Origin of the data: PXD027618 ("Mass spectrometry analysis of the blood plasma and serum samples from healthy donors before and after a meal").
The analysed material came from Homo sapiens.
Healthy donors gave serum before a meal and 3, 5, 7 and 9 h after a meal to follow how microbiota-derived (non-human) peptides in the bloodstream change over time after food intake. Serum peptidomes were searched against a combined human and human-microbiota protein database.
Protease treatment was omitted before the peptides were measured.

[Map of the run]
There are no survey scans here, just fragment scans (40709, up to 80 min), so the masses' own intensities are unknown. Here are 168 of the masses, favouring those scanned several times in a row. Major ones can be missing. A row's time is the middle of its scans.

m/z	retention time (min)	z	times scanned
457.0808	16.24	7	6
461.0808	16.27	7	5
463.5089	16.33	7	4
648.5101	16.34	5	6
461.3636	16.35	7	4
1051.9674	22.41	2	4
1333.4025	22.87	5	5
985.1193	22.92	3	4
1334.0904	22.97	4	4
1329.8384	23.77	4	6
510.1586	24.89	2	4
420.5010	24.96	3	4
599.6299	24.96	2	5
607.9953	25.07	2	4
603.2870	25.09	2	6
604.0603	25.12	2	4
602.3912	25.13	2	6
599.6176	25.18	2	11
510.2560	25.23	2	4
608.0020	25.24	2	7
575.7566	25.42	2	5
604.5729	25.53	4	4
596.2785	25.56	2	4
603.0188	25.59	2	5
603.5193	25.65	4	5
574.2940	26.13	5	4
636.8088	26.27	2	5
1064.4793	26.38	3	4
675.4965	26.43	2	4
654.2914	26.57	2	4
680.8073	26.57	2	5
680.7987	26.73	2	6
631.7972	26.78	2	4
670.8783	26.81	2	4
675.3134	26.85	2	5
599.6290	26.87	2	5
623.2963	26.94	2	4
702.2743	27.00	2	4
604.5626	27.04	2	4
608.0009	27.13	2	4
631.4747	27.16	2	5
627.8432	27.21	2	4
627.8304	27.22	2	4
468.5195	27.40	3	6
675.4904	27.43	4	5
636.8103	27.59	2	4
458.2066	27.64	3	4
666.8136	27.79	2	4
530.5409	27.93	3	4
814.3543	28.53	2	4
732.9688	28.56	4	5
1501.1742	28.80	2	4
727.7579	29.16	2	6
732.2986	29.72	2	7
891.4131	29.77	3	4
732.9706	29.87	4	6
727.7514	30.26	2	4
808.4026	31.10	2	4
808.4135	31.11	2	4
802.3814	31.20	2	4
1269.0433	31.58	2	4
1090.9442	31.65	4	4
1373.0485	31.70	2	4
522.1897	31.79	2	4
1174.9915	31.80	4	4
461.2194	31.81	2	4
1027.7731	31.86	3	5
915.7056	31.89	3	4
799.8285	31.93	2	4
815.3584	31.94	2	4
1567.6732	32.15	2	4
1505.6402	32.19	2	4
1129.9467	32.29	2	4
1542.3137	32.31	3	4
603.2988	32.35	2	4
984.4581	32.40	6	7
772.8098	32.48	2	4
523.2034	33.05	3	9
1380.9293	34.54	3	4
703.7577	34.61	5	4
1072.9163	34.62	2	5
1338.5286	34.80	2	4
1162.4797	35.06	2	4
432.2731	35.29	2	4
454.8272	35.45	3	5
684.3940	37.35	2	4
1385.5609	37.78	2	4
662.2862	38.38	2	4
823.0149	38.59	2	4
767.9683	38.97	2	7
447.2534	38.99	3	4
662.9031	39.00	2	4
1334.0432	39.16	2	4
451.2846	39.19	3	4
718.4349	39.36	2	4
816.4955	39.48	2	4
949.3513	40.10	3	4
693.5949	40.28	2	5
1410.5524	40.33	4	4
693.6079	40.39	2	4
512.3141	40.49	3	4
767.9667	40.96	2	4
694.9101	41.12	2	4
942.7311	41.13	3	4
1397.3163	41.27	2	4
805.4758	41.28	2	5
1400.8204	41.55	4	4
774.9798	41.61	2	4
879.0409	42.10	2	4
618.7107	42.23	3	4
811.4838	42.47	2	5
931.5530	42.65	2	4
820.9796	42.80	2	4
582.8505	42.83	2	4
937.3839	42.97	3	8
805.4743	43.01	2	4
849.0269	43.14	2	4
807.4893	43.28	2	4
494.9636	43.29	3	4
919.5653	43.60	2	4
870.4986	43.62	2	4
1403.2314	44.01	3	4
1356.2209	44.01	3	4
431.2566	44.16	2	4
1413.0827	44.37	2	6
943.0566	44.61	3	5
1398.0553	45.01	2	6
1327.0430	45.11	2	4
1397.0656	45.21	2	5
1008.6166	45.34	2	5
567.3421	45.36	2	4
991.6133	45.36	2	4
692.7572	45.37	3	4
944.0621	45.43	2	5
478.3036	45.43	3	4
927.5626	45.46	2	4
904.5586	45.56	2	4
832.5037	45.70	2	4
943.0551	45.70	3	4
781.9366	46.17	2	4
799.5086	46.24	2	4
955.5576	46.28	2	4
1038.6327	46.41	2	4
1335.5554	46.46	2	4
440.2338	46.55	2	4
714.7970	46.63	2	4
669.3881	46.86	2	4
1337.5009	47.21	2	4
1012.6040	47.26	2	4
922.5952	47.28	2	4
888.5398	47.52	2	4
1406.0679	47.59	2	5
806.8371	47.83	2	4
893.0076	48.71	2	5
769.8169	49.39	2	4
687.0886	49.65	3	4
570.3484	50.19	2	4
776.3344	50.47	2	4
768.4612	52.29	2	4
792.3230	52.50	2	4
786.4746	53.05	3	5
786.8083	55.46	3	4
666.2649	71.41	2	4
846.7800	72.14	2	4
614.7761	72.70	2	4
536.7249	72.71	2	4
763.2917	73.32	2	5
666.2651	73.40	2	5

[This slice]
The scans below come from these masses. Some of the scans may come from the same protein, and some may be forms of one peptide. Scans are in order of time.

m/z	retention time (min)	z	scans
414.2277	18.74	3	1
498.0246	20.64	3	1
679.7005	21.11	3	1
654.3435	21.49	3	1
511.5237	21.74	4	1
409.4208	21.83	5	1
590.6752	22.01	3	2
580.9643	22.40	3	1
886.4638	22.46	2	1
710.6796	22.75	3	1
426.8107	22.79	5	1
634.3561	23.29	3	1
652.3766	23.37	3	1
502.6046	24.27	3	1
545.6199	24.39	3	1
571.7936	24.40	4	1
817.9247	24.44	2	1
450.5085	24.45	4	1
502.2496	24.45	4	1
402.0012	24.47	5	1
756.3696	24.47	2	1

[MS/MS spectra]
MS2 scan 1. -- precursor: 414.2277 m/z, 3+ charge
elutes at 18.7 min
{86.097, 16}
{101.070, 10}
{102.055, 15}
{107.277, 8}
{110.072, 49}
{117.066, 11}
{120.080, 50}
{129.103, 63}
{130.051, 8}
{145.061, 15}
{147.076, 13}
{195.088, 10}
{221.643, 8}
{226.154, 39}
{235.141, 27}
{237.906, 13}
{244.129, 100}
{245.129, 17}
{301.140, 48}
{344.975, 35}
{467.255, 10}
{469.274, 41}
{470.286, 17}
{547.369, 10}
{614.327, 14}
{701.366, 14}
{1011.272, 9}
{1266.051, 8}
Explained peaks: 147.08 is y_1 | 244.13 is y_2 | 469.27 is y_4 | 235.14 is y_4++ | 145.06 is b_2 | 467.26 is b_5 | 614.33 is b_6 | 701.37 is b_7 | 130.05 is y_1-NH3 | 117.07 is a_2 | 226.15 is internal PK | 245.13 is internal PF | 101.07 is Imm-Q | 120.08 is Imm-F
Interpretation: SGPKPFSAPKPQ
Certainty: confident, 99%
Protein: Adenylyl cyclase-associated protein 1 (CAP1, Q01518)

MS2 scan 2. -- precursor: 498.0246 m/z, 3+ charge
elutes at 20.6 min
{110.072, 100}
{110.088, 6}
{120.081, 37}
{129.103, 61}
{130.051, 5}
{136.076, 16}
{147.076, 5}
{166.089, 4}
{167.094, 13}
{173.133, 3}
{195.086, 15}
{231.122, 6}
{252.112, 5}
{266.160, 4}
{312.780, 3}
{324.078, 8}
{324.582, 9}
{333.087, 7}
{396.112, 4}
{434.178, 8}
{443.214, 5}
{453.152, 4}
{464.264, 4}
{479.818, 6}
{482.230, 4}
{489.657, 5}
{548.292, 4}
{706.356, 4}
Explained peaks: 129.10 is b_2++
Interpretation: KKRKIPKLVLRI
Certainty: possible, 60%
Protein: DENN domain-containing protein 2A (DENND2A, Q9ULE3), if the peptide is right

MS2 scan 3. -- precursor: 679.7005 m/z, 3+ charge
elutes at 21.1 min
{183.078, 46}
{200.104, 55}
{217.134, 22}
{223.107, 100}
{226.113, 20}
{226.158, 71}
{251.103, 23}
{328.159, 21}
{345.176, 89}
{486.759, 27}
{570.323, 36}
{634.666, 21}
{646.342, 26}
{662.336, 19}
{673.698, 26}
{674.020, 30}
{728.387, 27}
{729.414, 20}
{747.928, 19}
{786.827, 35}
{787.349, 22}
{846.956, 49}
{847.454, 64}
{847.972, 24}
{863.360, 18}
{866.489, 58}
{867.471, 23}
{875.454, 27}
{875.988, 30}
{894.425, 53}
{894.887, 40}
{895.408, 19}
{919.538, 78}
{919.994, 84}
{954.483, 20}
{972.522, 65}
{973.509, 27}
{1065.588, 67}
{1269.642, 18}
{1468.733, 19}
Explained peaks: 345.18 is y_3 | 570.32 is y_5 | 728.39 is y_7 | 875.45 is y_8 | 972.52 is y_9 | 486.76 is y_9++ | 875.99 is y_17++ | 200.10 is b_2 | 1065.59 is b_11 | 846.96 is b_17++ | 867.47 is y_17-NH3++ | 183.08 is b_2-NH3 | 646.34 is b_13-H2O++ | 673.70 is precursor-H2O+++ | 674.02 is precursor-NH3+++ | 847.45 is b_17++ isotope
Interpretation: AQSGPVRSGPKPFSAPKPQT
Certainty: probable, 90%
Protein: Adenylyl cyclase-associated protein 1 (CAP1, Q01518)

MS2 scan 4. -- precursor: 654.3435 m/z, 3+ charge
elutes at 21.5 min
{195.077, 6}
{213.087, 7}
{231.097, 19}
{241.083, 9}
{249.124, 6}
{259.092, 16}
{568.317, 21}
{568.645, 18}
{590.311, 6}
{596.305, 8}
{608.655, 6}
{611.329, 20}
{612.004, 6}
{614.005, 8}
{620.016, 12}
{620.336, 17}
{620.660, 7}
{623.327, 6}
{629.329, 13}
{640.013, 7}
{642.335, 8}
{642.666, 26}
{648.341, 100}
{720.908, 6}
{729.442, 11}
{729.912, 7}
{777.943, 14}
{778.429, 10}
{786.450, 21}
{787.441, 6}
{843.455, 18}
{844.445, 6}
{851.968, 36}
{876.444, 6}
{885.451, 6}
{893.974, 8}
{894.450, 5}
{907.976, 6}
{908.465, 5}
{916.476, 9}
Explained peaks: 729.44 is y_13++ | 786.45 is y_14++ | 851.97 is y_15++ | 568.32 is y_15+++ | 916.48 is y_16++ | 611.33 is y_16+++ | 259.09 is b_2 | 893.97 is b_15++ | 720.91 is y_13-NH3++ | 777.94 is y_14-NH3++ | 843.46 is y_15-NH3++ | 907.98 is y_16-NH3++ | 241.08 is b_2-H2O | 885.45 is b_15-NH3++ | 231.10 is a_2 | 648.34 is precursor-H2O+++
Interpretation: EEMNAMLARRRKATQVG
Certainty: probable, 90%
Protein: Vasodilator-stimulated phosphoprotein (VASP, P50552)

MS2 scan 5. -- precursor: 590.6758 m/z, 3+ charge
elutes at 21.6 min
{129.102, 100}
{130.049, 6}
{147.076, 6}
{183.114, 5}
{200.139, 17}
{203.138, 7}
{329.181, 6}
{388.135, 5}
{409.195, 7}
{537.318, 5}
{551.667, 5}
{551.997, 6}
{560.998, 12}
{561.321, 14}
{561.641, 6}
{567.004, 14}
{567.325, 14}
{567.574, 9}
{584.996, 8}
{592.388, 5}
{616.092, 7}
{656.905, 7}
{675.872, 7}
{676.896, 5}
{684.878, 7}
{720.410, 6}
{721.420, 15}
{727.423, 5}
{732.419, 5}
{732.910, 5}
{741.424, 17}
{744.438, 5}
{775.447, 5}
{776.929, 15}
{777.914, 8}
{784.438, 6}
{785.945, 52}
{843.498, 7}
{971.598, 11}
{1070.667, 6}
Explained peaks: 203.14 is y_2 | 744.44 is y_6 | 843.50 is y_7 | 971.60 is y_8 | 1070.67 is y_9 | 592.39 is y_10++ | 656.91 is y_11++ | 721.42 is y_12++ | 785.95 is y_13++ | 200.14 is b_2 | 329.18 is b_3 | 720.41 is b_12++ | 784.44 is b_13++ | 727.42 is y_6-NH3 | 776.93 is y_13-H2O++ | 183.11 is b_2-NH3 | 775.45 is b_13-H2O++ | 585.00 is precursor-NH3+++ | 388.14 is internal EEE
Interpretation: AKEEELVKVREKQLA
Certainty: confident, 99%
Protein: Myosin-9 (MYH9, P35579)

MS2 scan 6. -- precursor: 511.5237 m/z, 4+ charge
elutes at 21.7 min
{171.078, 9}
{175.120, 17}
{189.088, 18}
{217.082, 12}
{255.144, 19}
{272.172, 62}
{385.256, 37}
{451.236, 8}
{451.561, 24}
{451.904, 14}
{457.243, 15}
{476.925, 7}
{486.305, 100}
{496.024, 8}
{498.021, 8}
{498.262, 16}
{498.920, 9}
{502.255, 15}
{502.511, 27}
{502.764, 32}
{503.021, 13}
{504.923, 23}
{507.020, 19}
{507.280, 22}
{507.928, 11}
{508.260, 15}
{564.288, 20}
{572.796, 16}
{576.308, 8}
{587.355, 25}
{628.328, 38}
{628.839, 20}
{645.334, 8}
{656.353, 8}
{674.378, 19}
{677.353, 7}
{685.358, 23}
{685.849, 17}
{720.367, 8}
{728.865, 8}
Explained peaks: 175.12 is y_1 | 272.17 is y_2 | 385.26 is y_3 | 486.31 is y_4 | 587.36 is y_5 | 674.38 is y_6 | 217.08 is b_2 | 564.29 is b_9++ | 628.33 is b_10++ | 685.36 is b_11++ | 457.24 is b_11+++ | 728.87 is b_12++ | 255.14 is y_2-NH3 | 720.37 is b_12-NH3++ | 189.09 is a_2 | 507.02 is precursor-H2O++++
Interpretation: SESVRRPWEKNSTTLPR
Certainty: confident, 99%
Protein: Vasodilator-stimulated phosphoprotein (VASP, P50552)

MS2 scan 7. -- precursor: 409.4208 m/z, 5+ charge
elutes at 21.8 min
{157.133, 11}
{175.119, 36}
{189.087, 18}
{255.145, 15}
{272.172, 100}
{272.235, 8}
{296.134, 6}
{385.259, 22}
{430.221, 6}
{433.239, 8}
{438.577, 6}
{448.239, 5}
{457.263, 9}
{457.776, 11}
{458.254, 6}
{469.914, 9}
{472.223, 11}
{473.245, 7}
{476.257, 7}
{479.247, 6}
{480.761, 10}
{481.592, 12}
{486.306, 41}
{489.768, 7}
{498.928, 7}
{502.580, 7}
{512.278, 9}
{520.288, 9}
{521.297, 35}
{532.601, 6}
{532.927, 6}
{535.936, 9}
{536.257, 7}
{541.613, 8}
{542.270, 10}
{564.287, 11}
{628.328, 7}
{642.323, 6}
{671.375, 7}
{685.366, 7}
Same neutral mass as scan 6, at another charge and at about the same time. Shared peaks include scan 6's b_9++, b_10++, b_11++, y_1, y_2, y_3 and y_4.
Explained peaks: 175.12 is y_1 | 272.17 is y_2 | 385.26 is y_3 | 486.31 is y_4 | 564.29 is b_9++ | 628.33 is b_10++ | 685.37 is b_11++ | 255.15 is y_2-NH3 | 189.09 is a_2
Interpretation: SESVRRPWEKNSTTLPR
Certainty: probable, 90%
Protein: Vasodilator-stimulated phosphoprotein (VASP, P50552)

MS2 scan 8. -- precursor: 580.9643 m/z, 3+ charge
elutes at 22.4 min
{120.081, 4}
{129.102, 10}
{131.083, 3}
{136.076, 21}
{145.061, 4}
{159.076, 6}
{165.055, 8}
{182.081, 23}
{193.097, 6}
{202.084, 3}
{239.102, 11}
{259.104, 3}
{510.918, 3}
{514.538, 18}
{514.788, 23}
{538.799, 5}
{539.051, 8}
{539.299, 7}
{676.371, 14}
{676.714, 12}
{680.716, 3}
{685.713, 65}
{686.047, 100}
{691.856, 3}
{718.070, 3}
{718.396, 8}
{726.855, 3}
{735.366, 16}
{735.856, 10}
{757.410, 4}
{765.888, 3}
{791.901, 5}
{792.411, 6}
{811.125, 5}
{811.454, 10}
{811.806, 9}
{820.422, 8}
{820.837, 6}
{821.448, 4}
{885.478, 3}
Explained peaks: 691.86 is y_11++ | 735.37 is y_12++ | 791.90 is y_13++ | 820.42 is y_14++ | 159.08 is b_2 | 129.10 is y_1-H2O | 726.86 is y_12-NH3++ | 131.08 is a_2 | 136.08 is Imm-Y
Interpretation: TGLSTRNQETYETLK
Certainty: probable, 90%
Protein: High affinity immunoglobulin epsilon receptor subunit gamma (FCER1G, P30273)

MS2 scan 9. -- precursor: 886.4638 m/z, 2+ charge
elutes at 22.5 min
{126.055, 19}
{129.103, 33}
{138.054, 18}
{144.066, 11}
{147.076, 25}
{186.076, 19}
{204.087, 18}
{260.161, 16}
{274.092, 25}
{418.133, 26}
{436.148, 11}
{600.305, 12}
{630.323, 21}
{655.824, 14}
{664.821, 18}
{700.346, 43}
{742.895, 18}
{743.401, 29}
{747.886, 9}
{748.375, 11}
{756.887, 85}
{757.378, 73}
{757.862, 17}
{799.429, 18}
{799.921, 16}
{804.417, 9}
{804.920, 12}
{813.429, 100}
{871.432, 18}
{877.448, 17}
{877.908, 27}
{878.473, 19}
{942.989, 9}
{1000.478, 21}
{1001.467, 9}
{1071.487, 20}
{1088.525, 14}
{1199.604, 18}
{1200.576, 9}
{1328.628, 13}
Explained peaks: 147.08 is y_1 | 260.16 is y_2 | 871.43 is b_7 | 1000.48 is b_8 | 1199.60 is b_10 | 600.31 is b_10++ | 1328.63 is b_11 | 664.82 is b_11++ | 700.35 is b_12++ | 756.89 is b_13++ | 813.43 is b_14++ | 655.82 is b_11-H2O++ | 747.89 is b_13-H2O++ | 748.38 is b_13-NH3++ | 804.42 is b_14-H2O++ | 804.92 is b_14-NH3++ | 877.45 is precursor-H2O++
Interpretation: KERQEAEEAKEALLQ
Certainty: confident, 99%
Protein: Moesin (MSN, P26038)

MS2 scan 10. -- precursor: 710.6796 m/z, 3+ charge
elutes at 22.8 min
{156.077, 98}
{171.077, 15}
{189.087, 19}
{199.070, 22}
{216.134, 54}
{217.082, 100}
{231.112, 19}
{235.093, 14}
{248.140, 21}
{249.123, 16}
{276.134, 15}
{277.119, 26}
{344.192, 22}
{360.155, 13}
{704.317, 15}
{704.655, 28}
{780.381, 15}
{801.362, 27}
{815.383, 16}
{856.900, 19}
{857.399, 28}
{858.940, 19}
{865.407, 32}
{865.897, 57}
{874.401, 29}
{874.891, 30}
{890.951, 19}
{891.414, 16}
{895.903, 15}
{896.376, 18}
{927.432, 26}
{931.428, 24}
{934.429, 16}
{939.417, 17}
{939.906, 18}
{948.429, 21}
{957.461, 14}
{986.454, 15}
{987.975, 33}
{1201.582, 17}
Explained peaks: 156.08 is y_1 | 801.36 is y_7 | 865.41 is y_15++ | 957.46 is y_17++ | 217.08 is b_2 | 857.40 is b_8 | 986.45 is b_9 | 1201.58 is b_11 | 931.43 is b_17++ | 987.98 is b_18++ | 199.07 is b_2-H2O | 856.90 is b_16-H2O++ | 189.09 is a_2 | 216.13 is internal SK | 360.16 is internal DMI
Interpretation: SELANARDESKKTANDMIH
Certainty: probable, 90%
Protein: Moesin (MSN, P26038)

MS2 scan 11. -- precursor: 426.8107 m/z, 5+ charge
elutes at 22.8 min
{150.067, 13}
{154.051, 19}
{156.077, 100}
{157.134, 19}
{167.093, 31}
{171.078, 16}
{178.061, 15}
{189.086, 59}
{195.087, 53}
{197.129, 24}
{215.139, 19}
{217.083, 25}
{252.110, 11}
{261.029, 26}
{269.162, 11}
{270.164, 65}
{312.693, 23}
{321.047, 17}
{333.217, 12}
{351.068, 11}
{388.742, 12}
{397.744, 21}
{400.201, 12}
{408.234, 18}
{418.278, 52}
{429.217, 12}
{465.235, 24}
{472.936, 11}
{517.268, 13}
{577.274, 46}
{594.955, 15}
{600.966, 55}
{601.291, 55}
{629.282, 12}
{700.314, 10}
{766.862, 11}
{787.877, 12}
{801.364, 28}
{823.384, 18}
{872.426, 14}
The same neutral mass as scan 10, in a different charge state and at about the same time. Shared peaks include scan 10's b_2, y_1 and y_7.
Explained peaks: 156.08 is y_1 | 269.16 is y_2 | 400.20 is y_3 | 629.28 is y_5 | 700.31 is y_6 | 801.36 is y_7 | 465.24 is y_8++ | 577.27 is y_15+++ | 600.97 is y_16+++ | 217.08 is b_2 | 429.22 is b_8++ | 601.29 is b_11++ | 189.09 is a_2
Interpretation: SELANARDESKKTANDMIH
Certainty: confident, 99%
Protein: Moesin (MSN, P26038)

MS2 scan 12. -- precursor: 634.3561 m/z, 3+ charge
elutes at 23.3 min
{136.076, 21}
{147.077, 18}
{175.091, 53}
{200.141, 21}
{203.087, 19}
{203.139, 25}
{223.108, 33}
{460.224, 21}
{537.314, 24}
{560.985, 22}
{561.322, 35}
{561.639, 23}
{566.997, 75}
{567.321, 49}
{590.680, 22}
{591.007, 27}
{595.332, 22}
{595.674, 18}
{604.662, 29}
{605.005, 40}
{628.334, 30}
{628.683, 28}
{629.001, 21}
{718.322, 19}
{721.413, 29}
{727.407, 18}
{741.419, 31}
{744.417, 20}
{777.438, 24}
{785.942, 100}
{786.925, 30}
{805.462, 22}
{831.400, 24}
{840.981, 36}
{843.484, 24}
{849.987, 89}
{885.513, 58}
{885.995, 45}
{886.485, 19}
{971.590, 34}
Relative to scan 5, this peptide measures about 131.04 Da heavier. Shared peaks include scan 5's y_2, y_8 and y_12++. Shifted by that mass, divided by the ion's charge: scan 5's b_3 to 460.22 (b_4 here), b_12++ to 785.94 (b_13++ here).
Explained peaks: 203.14 is y_2 | 971.59 is y_8 | 721.41 is y_12++ | 849.99 is y_14++ | 567.00 is y_14+++ | 885.51 is y_15++ | 590.68 is y_15+++ | 203.09 is b_2 | 460.22 is b_4 | 831.40 is b_7 | 785.94 is b_13++ | 727.41 is y_6-NH3 | 777.44 is y_13-NH3++ | 840.98 is y_14-H2O++ | 175.09 is a_2 | 628.68 is precursor-NH3+++ | 200.14 is internal AK
Interpretation: MAKEEELVKVREKQLA
Certainty: probable, 90%
Protein: Myosin-9 (MYH9, P35579)

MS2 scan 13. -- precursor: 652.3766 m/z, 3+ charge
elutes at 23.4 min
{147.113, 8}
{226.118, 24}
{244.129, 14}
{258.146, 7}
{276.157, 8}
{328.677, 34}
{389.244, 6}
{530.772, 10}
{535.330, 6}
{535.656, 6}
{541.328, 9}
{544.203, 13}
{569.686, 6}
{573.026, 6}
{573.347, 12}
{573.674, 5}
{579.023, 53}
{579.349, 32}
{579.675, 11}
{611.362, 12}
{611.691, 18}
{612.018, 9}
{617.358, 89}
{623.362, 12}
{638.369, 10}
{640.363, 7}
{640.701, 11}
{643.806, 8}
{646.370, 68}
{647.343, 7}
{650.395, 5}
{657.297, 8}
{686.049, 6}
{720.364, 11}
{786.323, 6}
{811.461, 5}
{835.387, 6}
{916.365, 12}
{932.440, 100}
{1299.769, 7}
Explained peaks: 1299.77 is y_12 | 650.40 is y_12++ | 541.33 is b_4 | 328.68 is b_5++ | 646.37 is precursor-H2O+++
Interpretation: RDRIDIANARAKKLIDS
Certainty: possible, 60%
Protein: Synaptosomal-associated protein 23 (SNAP23, O00161), if the peptide is right

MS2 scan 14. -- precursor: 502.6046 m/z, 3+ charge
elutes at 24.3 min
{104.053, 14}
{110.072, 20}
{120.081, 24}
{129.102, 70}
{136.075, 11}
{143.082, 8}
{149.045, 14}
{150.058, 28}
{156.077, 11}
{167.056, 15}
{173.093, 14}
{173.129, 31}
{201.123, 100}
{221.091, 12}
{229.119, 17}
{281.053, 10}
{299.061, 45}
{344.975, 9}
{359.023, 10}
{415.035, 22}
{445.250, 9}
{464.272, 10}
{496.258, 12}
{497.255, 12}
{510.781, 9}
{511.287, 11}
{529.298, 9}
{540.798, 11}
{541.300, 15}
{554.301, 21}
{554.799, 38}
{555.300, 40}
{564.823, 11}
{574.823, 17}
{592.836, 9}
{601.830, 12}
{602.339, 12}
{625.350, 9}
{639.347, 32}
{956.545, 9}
Explained peaks: 150.06 is y_1 | 221.09 is y_2 | 510.78 is y_9++ | 574.82 is y_10++ | 639.35 is y_11++ | 229.12 is b_2 | 592.84 is b_10++ | 201.12 is a_2 | 104.05 is Imm-M | 511.29 is y_9++ isotope
Interpretation: DLEKTRAELKTAM
Certainty: confident, 99%
Protein: Moesin (MSN, P26038)

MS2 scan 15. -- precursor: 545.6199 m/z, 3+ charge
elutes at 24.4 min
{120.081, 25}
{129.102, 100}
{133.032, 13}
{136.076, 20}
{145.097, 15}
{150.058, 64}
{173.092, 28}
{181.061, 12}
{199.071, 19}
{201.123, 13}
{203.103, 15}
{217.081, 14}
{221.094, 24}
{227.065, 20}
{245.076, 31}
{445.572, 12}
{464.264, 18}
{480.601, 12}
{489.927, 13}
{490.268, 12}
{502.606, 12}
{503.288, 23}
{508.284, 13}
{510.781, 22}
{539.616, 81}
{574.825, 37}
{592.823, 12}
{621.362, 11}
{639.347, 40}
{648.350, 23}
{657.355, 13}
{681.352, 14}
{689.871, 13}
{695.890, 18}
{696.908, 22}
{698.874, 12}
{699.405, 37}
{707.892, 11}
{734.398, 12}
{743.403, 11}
Against scan 14, this peptide measures about 129.05 Da heavier. The peaks in common include that scan's y_1, y_2, y_9++, y_10++ and y_11++. Moved by the same mass, divided by the ion's charge: scan 14's b_10++ to 657.36 (b_11++ here).
Explained peaks: 150.06 is y_1 | 221.09 is y_2 | 510.78 is y_9++ | 574.83 is y_10++ | 639.35 is y_11++ | 695.89 is y_12++ | 464.26 is y_12+++ | 502.61 is y_13+++ | 245.08 is b_2 | 657.36 is b_11++ | 743.40 is b_13++ | 227.07 is b_2-H2O | 648.35 is b_11-H2O++ | 698.87 is b_12-H2O++ | 734.40 is b_13-H2O++ | 217.08 is a_2 | 539.62 is precursor-H2O+++ | 145.10 is internal TA-CO | 173.09 is internal TA
Interpretation: EDLEKTRAELKTAM
Certainty: confident, 99%
Protein: Moesin (MSN, P26038)

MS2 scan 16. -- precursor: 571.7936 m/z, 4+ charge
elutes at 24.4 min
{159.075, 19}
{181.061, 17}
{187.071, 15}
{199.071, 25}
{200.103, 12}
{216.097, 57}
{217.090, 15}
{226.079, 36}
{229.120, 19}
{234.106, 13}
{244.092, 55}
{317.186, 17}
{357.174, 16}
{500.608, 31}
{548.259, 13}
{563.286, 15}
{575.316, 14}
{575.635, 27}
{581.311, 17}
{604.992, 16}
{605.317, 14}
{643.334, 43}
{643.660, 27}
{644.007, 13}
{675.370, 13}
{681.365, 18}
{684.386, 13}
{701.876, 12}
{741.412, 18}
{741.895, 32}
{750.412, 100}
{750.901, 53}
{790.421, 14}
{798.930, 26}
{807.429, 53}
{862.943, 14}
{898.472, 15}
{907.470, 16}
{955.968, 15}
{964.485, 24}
Explained peaks: 234.11 is y_2 | 548.26 is y_5 | 581.31 is y_10++ | 701.88 is y_12++ | 750.41 is y_13++ | 500.61 is y_13+++ | 807.43 is y_14++ | 604.99 is y_16+++ | 964.49 is y_17++ | 643.33 is y_17+++ | 244.09 is b_2 | 357.17 is b_3 | 741.41 is y_13-H2O++ | 741.90 is y_13-NH3++ | 798.93 is y_14-NH3++ | 862.94 is y_15-NH3++ | 898.47 is y_16-NH3++ | 955.97 is y_17-NH3++ | 226.08 is b_2-H2O | 216.10 is a_2 | 159.08 is internal DA-CO | 187.07 is internal DA | 200.10 is internal AQ
Interpretation: NEIDAQNPQIKRITDKADTN
Certainty: probable, 90%
Protein: Synaptosomal-associated protein 23 (SNAP23, O00161)

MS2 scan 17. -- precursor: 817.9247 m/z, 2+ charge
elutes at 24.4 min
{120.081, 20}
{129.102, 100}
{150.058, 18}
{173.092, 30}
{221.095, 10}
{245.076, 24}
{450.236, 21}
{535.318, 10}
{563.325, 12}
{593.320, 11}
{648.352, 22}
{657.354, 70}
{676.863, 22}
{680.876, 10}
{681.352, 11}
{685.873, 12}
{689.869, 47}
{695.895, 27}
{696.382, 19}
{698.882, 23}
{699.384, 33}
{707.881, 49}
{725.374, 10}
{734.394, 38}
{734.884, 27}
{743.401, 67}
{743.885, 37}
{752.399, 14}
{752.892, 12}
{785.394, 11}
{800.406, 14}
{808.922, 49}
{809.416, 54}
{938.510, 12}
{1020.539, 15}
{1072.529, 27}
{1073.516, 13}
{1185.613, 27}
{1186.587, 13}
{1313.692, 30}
Same neutral mass as scan 15, at another charge and at about the same time. Shared peaks include that scan's b_2, b_11++, b_13++, y_1, y_2 and y_12++.
Explained peaks: 150.06 is y_1 | 221.10 is y_2 | 450.24 is y_4 | 563.33 is y_5 | 1020.54 is y_9 | 695.90 is y_12++ | 245.08 is b_2 | 1072.53 is b_9 | 1185.61 is b_10 | 593.32 is b_10++ | 1313.69 is b_11 | 657.35 is b_11++ | 707.88 is b_12++ | 743.40 is b_13++ | 648.35 is b_11-H2O++ | 698.88 is b_12-H2O++ | 734.39 is b_13-H2O++ | 734.88 is b_13-NH3++ | 808.92 is precursor-H2O++ | 809.42 is precursor-NH3++ | 173.09 is internal TA | 699.38 is b_12-H2O++ isotope
Interpretation: EDLEKTRAELKTAM
Certainty: confident, 99%
Protein: Moesin (MSN, P26038)

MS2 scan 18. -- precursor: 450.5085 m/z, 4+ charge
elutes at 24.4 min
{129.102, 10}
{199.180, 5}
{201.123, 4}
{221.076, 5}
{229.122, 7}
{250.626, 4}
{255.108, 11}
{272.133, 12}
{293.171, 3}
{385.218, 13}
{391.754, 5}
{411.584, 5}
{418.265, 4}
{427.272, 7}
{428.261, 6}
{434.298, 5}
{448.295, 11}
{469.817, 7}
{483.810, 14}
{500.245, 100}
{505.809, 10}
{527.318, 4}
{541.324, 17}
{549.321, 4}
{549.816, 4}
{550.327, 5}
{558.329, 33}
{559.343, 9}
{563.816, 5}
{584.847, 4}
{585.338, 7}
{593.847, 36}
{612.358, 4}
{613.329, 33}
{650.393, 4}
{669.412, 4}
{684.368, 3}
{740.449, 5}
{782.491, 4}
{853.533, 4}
Explained peaks: 221.08 is y_2 | 558.33 is y_10++ | 593.85 is y_11++ | 650.39 is y_12++ | 272.13 is b_2 | 385.22 is b_3 | 500.25 is b_4 | 250.63 is b_4++ | 613.33 is b_5 | 684.37 is b_6 | 549.32 is y_10-H2O++ | 549.82 is y_10-NH3++ | 584.85 is y_11-H2O++ | 585.34 is y_11-NH3++ | 255.11 is b_2-NH3
Interpretation: DRIDIANARAKKLIDS
Certainty: probable, 90%
Protein: Synaptosomal-associated protein 23 (SNAP23, O00161)

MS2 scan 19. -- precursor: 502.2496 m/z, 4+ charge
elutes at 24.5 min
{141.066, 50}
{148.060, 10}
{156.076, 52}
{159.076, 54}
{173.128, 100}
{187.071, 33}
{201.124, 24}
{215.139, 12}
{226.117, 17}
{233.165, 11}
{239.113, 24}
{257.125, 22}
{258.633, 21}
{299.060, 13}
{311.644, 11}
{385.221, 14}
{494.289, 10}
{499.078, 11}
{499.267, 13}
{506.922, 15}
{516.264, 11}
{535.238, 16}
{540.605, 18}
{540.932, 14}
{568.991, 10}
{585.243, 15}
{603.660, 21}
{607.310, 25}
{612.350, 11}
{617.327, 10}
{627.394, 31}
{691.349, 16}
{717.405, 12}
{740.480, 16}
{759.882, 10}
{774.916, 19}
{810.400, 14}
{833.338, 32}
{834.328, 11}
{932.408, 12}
Explained peaks: 156.08 is y_1 | 257.13 is y_2 | 385.22 is y_3 | 516.26 is y_4 | 258.63 is y_4++ | 833.34 is y_7 | 932.41 is y_8 | 535.24 is y_9++ | 691.35 is y_12++ | 759.88 is y_13++ | 506.92 is y_13+++ | 810.40 is y_14++ | 540.61 is y_14+++ | 607.31 is y_16+++ | 187.07 is b_2 | 239.11 is y_2-H2O | 159.08 is a_2 | 173.13 is internal SI-CO | 201.12 is internal SI | 215.14 is internal IT
Interpretation: GESITHALKHVSDDMKTH
Certainty: confident, 99%
Protein: Adenylyl cyclase-associated protein 1 (CAP1, Q01518)

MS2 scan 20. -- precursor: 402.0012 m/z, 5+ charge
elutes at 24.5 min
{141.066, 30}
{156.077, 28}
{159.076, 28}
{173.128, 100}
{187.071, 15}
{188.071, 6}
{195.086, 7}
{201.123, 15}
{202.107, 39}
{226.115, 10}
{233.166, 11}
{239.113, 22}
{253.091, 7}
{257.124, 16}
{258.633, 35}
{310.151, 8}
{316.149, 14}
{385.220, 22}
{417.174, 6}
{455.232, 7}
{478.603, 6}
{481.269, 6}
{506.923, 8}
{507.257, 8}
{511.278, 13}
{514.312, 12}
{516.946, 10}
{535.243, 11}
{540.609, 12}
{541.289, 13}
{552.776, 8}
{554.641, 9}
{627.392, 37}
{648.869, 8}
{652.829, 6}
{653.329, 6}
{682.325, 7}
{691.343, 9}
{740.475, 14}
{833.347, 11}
Same neutral mass as scan 19, at another charge and at about the same time. Recurring here: that scan's y_2, y_3, y_4++, y_7, y_9++, y_12++, y_13+++ and y_14+++.
Explained peaks: 156.08 is y_1 | 257.12 is y_2 | 385.22 is y_3 | 258.63 is y_4++ | 316.15 is y_5++ | 833.35 is y_7 | 417.17 is y_7++ | 535.24 is y_9++ | 691.34 is y_12++ | 506.92 is y_13+++ | 540.61 is y_14+++ | 187.07 is b_2 | 239.11 is y_2-H2O | 159.08 is a_2 | 310.15 is internal THA | 507.26 is y_13+++ isotope
Interpretation: GESITHALKHVSDDMKTH
Certainty: confident, 99%
Protein: Adenylyl cyclase-associated protein 1 (CAP1, Q01518)

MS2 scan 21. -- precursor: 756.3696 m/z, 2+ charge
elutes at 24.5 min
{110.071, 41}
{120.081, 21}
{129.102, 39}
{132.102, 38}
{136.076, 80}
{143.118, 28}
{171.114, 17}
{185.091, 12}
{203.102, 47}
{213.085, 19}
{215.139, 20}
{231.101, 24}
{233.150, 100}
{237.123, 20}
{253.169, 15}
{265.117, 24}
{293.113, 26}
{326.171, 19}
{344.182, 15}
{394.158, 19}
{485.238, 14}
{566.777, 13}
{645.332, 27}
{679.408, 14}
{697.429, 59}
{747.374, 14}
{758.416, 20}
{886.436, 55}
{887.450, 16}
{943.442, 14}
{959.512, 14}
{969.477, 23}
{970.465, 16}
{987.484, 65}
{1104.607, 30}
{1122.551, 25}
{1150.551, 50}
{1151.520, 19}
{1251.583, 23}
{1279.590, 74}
Explained peaks: 132.10 is y_1 | 233.15 is y_2 | 171.11 is b_2 | 886.44 is b_8 | 987.48 is b_9 | 1150.55 is b_10 | 1279.59 is b_11 | 215.14 is y_2-H2O | 344.18 is y_3-H2O | 969.48 is b_9-H2O | 970.47 is b_9-NH3 | 485.24 is b_9-H2O++ | 566.78 is b_10-H2O++ | 143.12 is a_2 | 1122.55 is a_10 | 237.12 is internal TY-CO | 265.12 is internal TY | 293.11 is internal YE | 394.16 is internal ETY | 136.08 is Imm-Y
Interpretation: GLSTRNQETYETL
Certainty: confident, 99%
Protein: High affinity immunoglobulin epsilon receptor subunit gamma (FCER1G, P30273)

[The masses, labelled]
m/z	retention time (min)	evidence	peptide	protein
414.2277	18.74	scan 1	SGPKPFSAPKPQ	CAP1
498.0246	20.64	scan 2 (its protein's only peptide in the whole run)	KKRKIPKLVLRI (uncertain)	DENND2A, if the peptide is right (rests on one peptide)
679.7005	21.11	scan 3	AQSGPVRSGPKPFSAPKPQT	CAP1
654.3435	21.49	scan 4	EEMNAMLARRRKATQVG	VASP
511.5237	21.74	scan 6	SESVRRPWEKNSTTLPR	VASP
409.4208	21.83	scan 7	SESVRRPWEKNSTTLPR	VASP
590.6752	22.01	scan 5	AKEEELVKVREKQLA	MYH9
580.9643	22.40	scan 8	TGLSTRNQETYETLK	FCER1G
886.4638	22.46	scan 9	KERQEAEEAKEALLQ	MSN
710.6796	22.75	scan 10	SELANARDESKKTANDMIH	MSN
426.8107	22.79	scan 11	SELANARDESKKTANDMIH	MSN
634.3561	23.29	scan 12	MAKEEELVKVREKQLA	MYH9
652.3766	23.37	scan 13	RDRIDIANARAKKLIDS (uncertain)	SNAP23, if the peptide is right
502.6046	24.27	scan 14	DLEKTRAELKTAM	MSN
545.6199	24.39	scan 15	EDLEKTRAELKTAM	MSN
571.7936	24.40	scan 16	NEIDAQNPQIKRITDKADTN	SNAP23
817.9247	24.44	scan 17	EDLEKTRAELKTAM	MSN
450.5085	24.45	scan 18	DRIDIANARAKKLIDS	SNAP23
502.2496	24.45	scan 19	GESITHALKHVSDDMKTH	CAP1
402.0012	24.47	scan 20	GESITHALKHVSDDMKTH	CAP1
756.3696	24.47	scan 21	GLSTRNQETYETL	FCER1G

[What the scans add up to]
- Scans 1, 3, 19 and 20: 3 peptides of Adenylyl cyclase-associated protein 1 (CAP1, Q01518). These scans cover residues 264-281 and 288-307 of its 475 residues.
- Scans 4, 6 and 7: 2 peptides of Vasodilator-stimulated phosphoprotein (VASP, P50552). These scans cover residues 265-281 and 303-319 of its 380 residues.
- Scans 5 and 12: 2 peptides of Myosin-9 (MYH9, P35579). These scans cover residues 848-863 of its 1960 residues.
- Scans 8 and 21: 2 peptides of High affinity immunoglobulin epsilon receptor subunit gamma (FCER1G, P30273). These scans cover residues 66-80 of its 86 residues.
- Scans 9, 10, 11, 14, 15 and 17: 4 peptides of Moesin (MSN, P26038). These scans cover residues 391-405, 454-467 and 527-545 of its 577 residues.
- Scans 16 and 18: 2 peptides of Synaptosomal-associated protein 23 (SNAP23, O00161). These scans cover residues 175-194 and 196-211 of its 211 residues. Scan 13 may belong here too.